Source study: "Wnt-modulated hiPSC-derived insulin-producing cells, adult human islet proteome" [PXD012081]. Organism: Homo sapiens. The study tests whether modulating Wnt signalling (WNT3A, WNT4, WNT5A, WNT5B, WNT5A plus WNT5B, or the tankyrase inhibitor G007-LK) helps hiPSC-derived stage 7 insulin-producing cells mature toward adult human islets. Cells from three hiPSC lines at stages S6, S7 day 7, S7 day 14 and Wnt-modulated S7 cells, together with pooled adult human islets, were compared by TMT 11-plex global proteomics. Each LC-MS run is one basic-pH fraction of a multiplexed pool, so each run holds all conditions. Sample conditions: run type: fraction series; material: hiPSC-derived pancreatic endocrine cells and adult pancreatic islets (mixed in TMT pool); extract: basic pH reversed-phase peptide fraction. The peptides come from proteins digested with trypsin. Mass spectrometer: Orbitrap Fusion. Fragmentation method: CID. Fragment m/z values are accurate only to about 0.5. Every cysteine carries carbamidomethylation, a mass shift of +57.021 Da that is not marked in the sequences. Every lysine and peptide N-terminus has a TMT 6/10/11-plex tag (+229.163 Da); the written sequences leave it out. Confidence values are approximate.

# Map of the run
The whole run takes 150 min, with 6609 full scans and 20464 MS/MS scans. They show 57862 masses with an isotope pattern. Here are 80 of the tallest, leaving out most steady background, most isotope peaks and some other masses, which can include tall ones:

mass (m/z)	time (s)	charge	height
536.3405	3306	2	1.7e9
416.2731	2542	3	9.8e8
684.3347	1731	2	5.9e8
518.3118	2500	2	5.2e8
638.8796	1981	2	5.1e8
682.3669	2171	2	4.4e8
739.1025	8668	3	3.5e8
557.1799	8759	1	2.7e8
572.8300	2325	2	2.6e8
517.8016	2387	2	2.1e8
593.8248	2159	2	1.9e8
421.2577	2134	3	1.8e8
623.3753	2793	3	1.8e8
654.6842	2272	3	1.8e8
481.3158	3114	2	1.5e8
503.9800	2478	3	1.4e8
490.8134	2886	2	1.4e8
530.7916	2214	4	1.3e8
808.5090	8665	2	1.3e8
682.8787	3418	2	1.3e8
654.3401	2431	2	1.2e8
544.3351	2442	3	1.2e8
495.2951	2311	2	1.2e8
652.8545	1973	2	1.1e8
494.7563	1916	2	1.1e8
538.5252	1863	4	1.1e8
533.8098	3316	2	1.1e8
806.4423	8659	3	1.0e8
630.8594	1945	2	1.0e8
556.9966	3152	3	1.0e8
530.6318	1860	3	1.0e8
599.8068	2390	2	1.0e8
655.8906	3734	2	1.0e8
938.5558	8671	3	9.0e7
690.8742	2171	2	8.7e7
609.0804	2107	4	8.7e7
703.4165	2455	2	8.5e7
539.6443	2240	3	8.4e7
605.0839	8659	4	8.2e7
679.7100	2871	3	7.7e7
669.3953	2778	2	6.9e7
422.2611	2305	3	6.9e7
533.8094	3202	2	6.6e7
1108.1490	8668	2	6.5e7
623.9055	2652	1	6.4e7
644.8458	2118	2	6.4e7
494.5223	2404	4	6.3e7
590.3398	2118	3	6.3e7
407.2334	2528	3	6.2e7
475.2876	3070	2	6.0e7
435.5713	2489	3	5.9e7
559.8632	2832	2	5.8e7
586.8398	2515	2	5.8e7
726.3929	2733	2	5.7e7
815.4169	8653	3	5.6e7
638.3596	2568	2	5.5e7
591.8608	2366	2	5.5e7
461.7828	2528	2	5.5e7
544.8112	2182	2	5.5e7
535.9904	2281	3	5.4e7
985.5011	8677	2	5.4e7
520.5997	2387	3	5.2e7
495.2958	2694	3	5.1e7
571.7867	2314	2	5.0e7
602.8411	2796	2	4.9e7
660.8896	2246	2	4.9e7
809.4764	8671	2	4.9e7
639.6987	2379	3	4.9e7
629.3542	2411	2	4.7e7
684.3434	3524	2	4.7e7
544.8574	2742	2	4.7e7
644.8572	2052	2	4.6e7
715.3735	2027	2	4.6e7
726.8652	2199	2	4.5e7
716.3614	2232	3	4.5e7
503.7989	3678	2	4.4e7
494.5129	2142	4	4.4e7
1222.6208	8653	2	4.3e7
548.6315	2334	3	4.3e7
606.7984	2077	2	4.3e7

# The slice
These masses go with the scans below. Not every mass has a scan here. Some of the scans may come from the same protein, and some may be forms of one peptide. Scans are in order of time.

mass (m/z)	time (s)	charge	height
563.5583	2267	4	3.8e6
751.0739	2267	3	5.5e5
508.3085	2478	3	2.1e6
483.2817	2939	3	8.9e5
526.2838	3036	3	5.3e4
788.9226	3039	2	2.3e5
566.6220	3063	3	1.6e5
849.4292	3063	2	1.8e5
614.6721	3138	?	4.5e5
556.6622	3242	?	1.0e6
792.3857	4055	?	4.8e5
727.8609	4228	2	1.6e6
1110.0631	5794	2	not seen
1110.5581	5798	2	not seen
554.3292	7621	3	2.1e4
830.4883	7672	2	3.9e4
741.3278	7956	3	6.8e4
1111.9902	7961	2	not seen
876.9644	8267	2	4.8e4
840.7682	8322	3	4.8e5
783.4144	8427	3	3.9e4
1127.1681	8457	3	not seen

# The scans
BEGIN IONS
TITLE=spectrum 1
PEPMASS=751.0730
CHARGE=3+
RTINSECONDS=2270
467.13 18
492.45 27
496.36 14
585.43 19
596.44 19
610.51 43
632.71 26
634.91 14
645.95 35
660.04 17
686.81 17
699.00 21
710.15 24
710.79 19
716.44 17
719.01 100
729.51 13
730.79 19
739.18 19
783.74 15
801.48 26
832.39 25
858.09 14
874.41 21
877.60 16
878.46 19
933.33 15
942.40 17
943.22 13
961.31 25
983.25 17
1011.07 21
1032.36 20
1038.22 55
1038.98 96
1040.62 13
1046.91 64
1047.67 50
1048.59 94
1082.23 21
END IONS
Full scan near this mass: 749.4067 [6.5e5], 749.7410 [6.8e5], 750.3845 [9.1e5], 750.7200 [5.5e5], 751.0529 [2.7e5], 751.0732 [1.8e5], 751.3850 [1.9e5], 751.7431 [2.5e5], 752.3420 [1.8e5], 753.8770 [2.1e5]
Peptide call: TVSHEAEVHAESLQQK
Probability: 0.99
Matched peaks: y8(2+) = 585.43, b9(2+) = 610.51, y9(2+) = 634.91, b10(2+) = 645.95, b11(2+) = 710.15, y5 = 832.39, b14(2+) = 874.41, y6 = 961.31, b7 = 983.25, y7 = 1032.36, b8 = 1082.23

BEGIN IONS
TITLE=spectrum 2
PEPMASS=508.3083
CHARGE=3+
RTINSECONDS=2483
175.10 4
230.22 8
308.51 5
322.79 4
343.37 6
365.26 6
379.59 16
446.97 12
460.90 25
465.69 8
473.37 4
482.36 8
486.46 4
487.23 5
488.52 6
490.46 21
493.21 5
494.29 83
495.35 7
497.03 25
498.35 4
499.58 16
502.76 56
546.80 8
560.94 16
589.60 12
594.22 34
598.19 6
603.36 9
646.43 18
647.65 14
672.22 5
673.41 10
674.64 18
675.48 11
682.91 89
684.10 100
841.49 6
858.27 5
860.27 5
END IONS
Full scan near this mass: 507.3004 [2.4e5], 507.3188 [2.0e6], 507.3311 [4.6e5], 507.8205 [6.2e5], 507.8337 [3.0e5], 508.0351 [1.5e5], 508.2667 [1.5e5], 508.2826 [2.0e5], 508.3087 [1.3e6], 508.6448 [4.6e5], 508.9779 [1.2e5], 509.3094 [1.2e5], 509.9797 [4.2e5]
Peptide call: GKLYSLGNGR
Probability: 0.99
Matched peaks: y1 = 175.10, b2(2+) = 322.79, b3(2+) = 379.59, b4(2+) = 460.90, b6(2+) = 560.94, b7(2+) = 589.60, y6 = 603.36, b8(2+) = 646.43

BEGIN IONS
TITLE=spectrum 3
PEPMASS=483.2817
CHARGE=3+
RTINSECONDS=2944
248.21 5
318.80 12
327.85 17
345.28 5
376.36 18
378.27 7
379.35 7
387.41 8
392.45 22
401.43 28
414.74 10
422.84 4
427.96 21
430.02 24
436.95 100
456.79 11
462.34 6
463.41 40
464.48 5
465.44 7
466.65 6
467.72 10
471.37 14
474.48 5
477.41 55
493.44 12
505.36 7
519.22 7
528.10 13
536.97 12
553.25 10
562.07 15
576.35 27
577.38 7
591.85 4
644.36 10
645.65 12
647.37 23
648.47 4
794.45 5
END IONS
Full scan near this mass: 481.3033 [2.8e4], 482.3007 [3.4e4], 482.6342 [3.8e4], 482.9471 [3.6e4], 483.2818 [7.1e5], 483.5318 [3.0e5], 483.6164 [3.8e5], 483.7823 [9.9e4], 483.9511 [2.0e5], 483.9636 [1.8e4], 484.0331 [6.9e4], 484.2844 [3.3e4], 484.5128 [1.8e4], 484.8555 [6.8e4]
Peptide call: DAHTFALSK
Probability: 0.99
Matched peaks: b4-H2O(2+) = 318.80, b4(2+) = 327.85, b1 = 345.28, y1 = 376.36, b5(2+) = 401.43, b6(2+) = 436.95, y2 = 463.41, y2 13C = 464.48, precursor-H2O(3+) = 477.41, b7(2+) = 493.44, b8(2+) = 536.97, b3 = 553.25, y3 = 576.35, y3 13C = 577.38, y4 = 647.37, y4 13C = 648.47, y5 = 794.45

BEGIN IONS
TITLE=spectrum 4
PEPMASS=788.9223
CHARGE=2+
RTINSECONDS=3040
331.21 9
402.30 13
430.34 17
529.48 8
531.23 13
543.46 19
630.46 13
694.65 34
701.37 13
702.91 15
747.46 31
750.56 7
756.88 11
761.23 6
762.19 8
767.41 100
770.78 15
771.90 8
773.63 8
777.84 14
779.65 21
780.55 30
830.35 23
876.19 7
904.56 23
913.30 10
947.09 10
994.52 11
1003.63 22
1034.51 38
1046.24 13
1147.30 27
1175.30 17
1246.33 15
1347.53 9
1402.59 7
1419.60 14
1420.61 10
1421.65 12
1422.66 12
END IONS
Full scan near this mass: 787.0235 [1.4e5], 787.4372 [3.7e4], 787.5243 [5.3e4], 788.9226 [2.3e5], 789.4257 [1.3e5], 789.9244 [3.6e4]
Peptide call: TVLSAESEELNR
Probability: 0.99
Matched peaks: b1 = 331.21, y3 or a2 = 402.30, b2 = 430.34, y4 = 531.23, b3 = 543.46, b4 = 630.46, b5 = 701.37, y6 = 747.46, precursor-H2O(2+) = 779.65, b6 = 830.35, y7 = 876.19, y9 = 1034.51, y10 = 1147.30, b9 = 1175.30, y11 = 1246.33, b11 = 1402.59

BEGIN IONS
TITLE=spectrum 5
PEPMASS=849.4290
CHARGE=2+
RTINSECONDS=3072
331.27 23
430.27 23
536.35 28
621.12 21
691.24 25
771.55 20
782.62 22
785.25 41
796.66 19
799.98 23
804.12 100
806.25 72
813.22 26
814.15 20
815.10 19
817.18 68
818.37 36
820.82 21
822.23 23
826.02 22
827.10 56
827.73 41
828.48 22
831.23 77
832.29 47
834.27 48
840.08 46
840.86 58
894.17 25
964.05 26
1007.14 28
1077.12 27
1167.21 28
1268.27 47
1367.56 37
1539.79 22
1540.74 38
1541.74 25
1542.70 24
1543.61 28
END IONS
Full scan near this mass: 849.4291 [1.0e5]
Peptide call: TVTCLCLSSSGQR
Probability: 0.99
Matched peaks: b2 = 430.27, y6 = 621.12, b4 = 691.24, b5 = 804.12, precursor-H2O(2+) = 840.08, y8 = 894.17, b6 = 964.05, y9 = 1007.14, b7 = 1077.12, y10 = 1167.21, y11 = 1268.27, y12 = 1367.56

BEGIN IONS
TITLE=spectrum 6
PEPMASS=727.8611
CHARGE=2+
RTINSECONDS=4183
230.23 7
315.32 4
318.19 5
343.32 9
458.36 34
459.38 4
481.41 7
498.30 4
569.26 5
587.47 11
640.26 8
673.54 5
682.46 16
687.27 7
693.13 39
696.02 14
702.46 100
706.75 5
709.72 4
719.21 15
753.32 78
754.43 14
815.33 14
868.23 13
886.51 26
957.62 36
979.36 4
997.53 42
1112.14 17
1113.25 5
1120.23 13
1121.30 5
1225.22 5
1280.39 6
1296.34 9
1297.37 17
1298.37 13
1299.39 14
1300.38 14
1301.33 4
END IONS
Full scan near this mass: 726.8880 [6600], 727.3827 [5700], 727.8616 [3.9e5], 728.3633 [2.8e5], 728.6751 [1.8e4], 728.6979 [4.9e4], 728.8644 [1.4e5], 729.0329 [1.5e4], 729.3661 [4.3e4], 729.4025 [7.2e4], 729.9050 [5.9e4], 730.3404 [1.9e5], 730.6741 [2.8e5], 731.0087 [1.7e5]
Peptide call: LDEDLAAYCR
Probability: 0.99
Matched peaks: a1 = 315.32, y2-NH3 = 318.19, b1 = 343.32, b2 = 458.36, b2 13C = 459.38, y3-NH3 = 481.41, y3 = 498.30, b3 = 587.47, y5 = 640.26, b4 = 702.46, precursor-H2O(2+) = 719.21, y6 = 753.32, y6 13C = 754.43, b5 = 815.33, y7 = 868.23, b6 = 886.51, b7 = 957.62, y8-H2O = 979.36, y8 = 997.53

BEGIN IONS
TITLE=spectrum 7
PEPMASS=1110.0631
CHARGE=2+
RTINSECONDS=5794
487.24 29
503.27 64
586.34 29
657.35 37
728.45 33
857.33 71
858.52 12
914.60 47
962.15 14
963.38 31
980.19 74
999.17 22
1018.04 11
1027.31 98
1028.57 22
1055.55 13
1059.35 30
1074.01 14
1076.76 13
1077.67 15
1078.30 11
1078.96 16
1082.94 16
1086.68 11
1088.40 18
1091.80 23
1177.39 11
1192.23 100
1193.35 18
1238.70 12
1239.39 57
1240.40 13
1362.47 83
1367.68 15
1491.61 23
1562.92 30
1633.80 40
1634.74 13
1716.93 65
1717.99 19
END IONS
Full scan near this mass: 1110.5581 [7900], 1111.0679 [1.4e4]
Peptide call: SLGVAAEGLPDQYADGEAAR
Probability: 0.99
Matched peaks: b3 = 487.24, y5 = 503.27, b4 = 586.34, b5 = 657.35, b6 = 728.45, b7 = 857.33, b7 13C = 858.52, b8 = 914.60, y9-NH3 = 963.38, y9 = 980.19, b9 = 1027.31, y10-NH3 = 1078.30, y11 = 1192.23, y11 13C = 1193.35, b11 = 1239.39, b11 13C = 1240.40, y13 = 1362.47, b12 = 1367.68, y14 = 1491.61, y15 = 1562.92, y16 = 1633.80, y16 13C = 1634.74, b15 = 1716.93, b15 13C = 1717.99

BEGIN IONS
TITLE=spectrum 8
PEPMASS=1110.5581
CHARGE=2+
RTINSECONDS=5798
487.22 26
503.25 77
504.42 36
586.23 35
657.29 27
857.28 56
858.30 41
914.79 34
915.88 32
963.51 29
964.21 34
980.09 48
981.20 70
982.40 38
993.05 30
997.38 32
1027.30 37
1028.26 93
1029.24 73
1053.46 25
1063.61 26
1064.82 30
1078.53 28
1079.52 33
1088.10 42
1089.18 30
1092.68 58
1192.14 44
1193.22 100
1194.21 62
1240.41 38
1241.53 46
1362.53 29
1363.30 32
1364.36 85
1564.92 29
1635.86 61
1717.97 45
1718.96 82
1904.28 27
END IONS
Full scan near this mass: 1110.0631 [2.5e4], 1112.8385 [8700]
Peptide call: SLGVAAEGLPDQ(deam)YADGEAAR
Probability: 0.40
Alternatives: SLGVAAEGLPDQYADGEAAR selected as M+1 - 0.30
The 1 Da shift has two readings: isotope or deamidation.
Matched peaks, assuming the first: b3 = 487.22, y5 = 503.25, b4 = 586.23, b5 = 657.29, b7 = 857.28, y9 = 981.20, b9 = 1027.30, y11 = 1193.22, y11 13C = 1194.21, y13 = 1363.30

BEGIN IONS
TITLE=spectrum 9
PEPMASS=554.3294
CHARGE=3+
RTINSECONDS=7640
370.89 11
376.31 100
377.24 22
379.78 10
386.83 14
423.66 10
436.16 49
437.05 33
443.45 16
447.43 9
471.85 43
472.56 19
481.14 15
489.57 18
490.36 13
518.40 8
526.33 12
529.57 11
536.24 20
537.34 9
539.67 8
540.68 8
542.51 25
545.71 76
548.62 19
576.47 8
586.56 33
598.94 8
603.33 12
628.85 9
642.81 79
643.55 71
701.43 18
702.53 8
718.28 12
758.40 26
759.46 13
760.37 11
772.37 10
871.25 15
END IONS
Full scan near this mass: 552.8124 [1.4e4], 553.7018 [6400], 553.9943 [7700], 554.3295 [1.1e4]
Peptide call: DLNSVLADNLK selected as M+1
Probability: 0.99
Matched peaks: b5-H2O(2+) = 370.89, y1 = 376.31, y1 13C = 377.24, b5(2+) = 379.78, b6(2+) = 436.16, b7(2+) = 471.85, b8(2+) = 529.57, b9(2+) = 586.56, y3 = 603.33, b10(2+) = 642.81, y4-NH3 = 701.43, y4-NH3 13C = 702.53, y4 = 718.28, b5 = 758.40, b5 13C = 759.46

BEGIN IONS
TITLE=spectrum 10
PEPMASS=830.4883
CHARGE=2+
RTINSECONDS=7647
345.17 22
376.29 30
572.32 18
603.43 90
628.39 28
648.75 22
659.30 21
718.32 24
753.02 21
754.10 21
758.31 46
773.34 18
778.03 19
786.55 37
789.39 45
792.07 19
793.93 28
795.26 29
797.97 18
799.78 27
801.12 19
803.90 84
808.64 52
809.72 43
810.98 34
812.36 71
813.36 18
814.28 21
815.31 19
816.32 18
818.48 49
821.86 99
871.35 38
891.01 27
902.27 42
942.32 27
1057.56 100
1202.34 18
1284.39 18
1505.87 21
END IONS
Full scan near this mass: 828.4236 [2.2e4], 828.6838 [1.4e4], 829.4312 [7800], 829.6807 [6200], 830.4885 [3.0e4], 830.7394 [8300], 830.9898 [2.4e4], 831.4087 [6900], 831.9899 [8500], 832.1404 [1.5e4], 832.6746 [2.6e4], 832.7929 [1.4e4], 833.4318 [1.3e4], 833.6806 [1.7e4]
Peptide call: DLNSVLADNLK
Probability: 0.99
Matched peaks: b1 = 345.17, y1 = 376.29, b3 = 572.32, y3 = 603.43, b4 = 659.30, y4 = 718.32, b5 = 758.31, y5 = 789.39, precursor-H2O(2+) = 821.86, b6 = 871.35, y6 = 902.27, b7 = 942.32, b8 = 1057.56, y9 = 1202.34, b10 = 1284.39

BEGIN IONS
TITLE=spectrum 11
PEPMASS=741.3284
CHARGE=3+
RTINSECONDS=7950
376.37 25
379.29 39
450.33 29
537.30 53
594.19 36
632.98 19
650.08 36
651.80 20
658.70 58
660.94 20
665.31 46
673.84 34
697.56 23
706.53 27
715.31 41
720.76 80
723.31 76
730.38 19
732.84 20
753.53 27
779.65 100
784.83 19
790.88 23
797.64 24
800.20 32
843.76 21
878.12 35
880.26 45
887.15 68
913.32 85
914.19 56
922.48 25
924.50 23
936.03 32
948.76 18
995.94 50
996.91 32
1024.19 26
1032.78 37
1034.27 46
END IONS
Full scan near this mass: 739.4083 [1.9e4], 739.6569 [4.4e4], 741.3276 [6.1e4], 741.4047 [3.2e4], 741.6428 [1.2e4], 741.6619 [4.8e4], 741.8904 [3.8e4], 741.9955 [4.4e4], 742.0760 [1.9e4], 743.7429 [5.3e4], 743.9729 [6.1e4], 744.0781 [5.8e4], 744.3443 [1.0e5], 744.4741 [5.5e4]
Peptide call: TCDFCSDAEELQSAFGR
Probability: 0.90
Matched peaks: y3 = 379.29, y4 = 450.33, y5 = 537.30, b8(2+) = 594.19, b9(2+) = 658.70, y6 = 665.31, b4 = 753.53, b11(2+) = 779.65, b12(2+) = 843.76, b13-H2O(2+) = 878.12, b13(2+) = 887.15, b5 = 913.32, b5 13C = 914.19, b14(2+) = 922.48, b15(2+) = 995.94

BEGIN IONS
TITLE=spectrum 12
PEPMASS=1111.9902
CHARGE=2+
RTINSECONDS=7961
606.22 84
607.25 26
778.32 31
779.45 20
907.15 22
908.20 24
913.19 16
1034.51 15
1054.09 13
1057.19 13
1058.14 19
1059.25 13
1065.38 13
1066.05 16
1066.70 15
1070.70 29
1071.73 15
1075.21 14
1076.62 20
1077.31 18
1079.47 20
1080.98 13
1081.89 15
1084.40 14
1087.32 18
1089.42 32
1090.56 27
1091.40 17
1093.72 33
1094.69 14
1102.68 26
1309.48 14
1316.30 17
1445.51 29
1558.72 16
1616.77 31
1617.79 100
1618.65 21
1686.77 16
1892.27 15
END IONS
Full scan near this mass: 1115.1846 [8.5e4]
Peptide call: TCDFCSDAEELQSAFGR selected as M+1
Probability: 0.55
Matched peaks: b3 = 606.22, b3 13C = 607.25, y7 = 778.32, y7 13C = 779.45, y8 = 907.15, b5 = 913.19, a7 = 1087.32, precursor-H2O(2+) = 1102.68, y12 = 1309.48, y14 = 1616.77

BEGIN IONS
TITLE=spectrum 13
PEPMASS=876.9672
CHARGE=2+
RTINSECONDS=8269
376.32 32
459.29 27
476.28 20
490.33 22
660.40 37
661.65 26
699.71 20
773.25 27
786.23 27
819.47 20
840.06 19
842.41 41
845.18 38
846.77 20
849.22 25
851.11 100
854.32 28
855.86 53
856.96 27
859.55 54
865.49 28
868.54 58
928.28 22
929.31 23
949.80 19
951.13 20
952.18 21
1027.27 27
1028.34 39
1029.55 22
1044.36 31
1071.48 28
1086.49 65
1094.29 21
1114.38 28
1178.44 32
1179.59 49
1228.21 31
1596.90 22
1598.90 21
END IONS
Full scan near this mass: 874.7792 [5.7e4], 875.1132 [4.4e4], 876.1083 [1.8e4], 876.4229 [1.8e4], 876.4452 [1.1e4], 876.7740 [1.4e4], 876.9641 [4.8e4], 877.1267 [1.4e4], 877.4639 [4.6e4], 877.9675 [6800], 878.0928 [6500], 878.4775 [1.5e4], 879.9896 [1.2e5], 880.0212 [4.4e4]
Peptide call: DMVCNMLGLNK
Probability: 0.90
Matched peaks: y1 = 376.32, b2 = 476.28, y2 = 490.33, y4 = 660.40, y5 = 773.25, b5 = 849.22, y8 = 1178.44

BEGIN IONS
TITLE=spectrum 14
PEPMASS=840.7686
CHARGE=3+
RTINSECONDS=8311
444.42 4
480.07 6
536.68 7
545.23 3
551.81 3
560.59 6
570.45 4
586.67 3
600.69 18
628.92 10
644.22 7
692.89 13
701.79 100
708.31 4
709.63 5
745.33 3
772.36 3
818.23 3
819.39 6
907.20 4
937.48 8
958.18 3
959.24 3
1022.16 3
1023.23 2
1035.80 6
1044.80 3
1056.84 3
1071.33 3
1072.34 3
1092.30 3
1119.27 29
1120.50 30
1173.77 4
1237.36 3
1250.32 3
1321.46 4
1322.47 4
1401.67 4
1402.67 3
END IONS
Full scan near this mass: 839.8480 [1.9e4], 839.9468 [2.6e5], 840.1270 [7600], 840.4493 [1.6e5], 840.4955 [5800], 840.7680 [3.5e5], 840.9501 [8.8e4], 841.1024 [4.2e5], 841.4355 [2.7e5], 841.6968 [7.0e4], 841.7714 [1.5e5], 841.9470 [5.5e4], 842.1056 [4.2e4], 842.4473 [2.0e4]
Peptide call: IREGMAALQSDPWQQELYR
Probability: 0.99
Matched peaks: b9(2+) = 600.69, b11(2+) = 701.79, y5 = 708.31, y6-H2O = 818.23, y6-NH3 = 819.39, b8 = 1071.33, y8 = 1119.27, b18(2+) = 1173.77, y10 = 1321.46, y10 13C = 1322.47, b11 = 1401.67, b11 13C = 1402.67

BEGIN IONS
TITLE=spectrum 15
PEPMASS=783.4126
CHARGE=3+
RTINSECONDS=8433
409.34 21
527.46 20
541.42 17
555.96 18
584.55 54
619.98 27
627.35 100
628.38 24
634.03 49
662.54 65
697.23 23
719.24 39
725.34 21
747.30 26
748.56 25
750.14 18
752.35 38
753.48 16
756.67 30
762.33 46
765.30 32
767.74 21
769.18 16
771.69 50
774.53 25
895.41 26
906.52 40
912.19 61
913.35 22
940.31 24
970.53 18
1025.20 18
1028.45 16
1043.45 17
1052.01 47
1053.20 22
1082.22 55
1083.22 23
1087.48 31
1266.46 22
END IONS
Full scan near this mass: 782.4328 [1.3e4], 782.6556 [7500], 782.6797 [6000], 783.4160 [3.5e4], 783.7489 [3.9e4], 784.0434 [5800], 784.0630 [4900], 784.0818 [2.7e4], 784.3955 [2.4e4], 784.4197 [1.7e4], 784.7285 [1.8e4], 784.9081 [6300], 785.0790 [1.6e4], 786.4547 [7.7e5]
Peptide call: GLQVPSELGGVGLCNTQYAR
Probability: 0.99
Matched peaks: b10(2+) = 584.55, b4 = 627.35, b4 13C = 628.38, b11(2+) = 634.03, b12(2+) = 662.54, b13(2+) = 719.24, y6 = 752.35, y6 13C = 753.48, y14(2+) = 769.18, b16(2+) = 906.52, y7 = 912.19, y7 13C = 913.35, b7 = 940.31, b17(2+) = 970.53, y8 = 1025.20, b18(2+) = 1052.01, y9 = 1082.22, y9 13C = 1083.22, b19(2+) = 1087.48, b11 = 1266.46

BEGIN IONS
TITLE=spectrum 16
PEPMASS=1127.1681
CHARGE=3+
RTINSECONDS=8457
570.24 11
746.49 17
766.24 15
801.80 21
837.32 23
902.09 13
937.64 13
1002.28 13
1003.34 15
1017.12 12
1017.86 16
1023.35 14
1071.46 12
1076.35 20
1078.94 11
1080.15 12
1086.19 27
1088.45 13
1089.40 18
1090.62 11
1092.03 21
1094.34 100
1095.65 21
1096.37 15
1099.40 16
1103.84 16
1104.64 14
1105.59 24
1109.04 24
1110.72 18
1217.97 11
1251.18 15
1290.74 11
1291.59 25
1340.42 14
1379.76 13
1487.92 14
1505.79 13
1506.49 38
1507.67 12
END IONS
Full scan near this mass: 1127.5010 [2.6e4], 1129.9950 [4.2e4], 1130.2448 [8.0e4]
Peptide call: NIIEATHMYDNAAEACSTTEEVFNS(ph)PR
Probability: 0.70
Alternatives: NIIEATHMYDNAAEACS(ph)TTEEVFNSPR - 0.05
The site of the modification is ambiguous.
Matched peaks, assuming the first: b3 or b8(2+) = 570.24, b12(2+) = 801.80, b13(2+) or y21(3+) = 837.32, b14(2+) = 902.09, b15(2+) or y24(3+) = 937.64, b16(2+) = 1017.86, precursor-H3PO4(3+) = 1094.34, b25-H3PO4(2+) = 1505.79, y12 = 1506.49, y12 13C = 1507.67

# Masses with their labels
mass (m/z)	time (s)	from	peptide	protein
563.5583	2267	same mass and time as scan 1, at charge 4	TVSHEAEVHAESLQQK	GOLGB1
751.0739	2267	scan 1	TVSHEAEVHAESLQQK	GOLGB1
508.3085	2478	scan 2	GKLYSLGNGR	CNP
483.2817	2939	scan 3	DAHTFALSK	ARHGAP35
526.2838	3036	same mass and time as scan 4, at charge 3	TVLSAESEELNR	MED23
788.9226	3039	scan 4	TVLSAESEELNR	MED23
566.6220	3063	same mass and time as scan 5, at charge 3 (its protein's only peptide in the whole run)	TVTCLCLSSSGQR	UTP15 (rests on one peptide)
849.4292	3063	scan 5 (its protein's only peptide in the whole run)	TVTCLCLSSSGQR	UTP15 (rests on one peptide)
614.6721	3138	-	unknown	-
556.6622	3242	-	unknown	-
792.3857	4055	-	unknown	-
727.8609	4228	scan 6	LDEDLAAYCR	CNP
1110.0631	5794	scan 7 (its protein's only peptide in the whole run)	SLGVAAEGLPDQYADGEAAR	GNMT (rests on one peptide)
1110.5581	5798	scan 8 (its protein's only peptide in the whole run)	SLGVAAEGLPDQ(deam)YADGEAAR (only a guess)	GNMT, if the peptide is right (rests on one peptide)
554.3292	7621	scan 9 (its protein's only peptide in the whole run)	DLNSVLADNLK selected as M+1	CACHD1 (rests on one peptide)
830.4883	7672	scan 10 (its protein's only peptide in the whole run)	DLNSVLADNLK	CACHD1 (rests on one peptide)
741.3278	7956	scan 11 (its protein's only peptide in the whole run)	TCDFCSDAEELQSAFGR	DMXL1 (rests on one peptide)
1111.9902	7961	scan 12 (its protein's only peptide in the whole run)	TCDFCSDAEELQSAFGR selected as M+1 (uncertain)	DMXL1, if the peptide is right (rests on one peptide)
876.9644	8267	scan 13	DMVCNMLGLNK	MED23
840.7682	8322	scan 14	IREGMAALQSDPWQQELYR	ACADVL
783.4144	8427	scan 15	GLQVPSELGGVGLCNTQYAR	ACADVL
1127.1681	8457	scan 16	NIIEATHMYDNAAEACSTTEEVFNS(ph)PR (uncertain)	ARHGAP35, if the peptide is right

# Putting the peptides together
- Scans 2 and 6: 2 peptides of 2',3'-cyclic-nucleotide 3'-phosphodiesterase (CNP, P09543). These scans cover residues 103-112 and 370-379 of its 421 residues.
- Scans 4 and 13: 2 peptides of Mediator of RNA polymerase II transcription subunit 23 (MED23, Q9ULK4). These scans cover residues 281-291 and 674-685 of its 1368 residues.
- Scans 14 and 15: 2 peptides of Very long-chain specific acyl-CoA dehydrogenase, mitochondrial (ACADVL, P49748). These scans cover residues 143-162 and 614-632 of its 655 residues.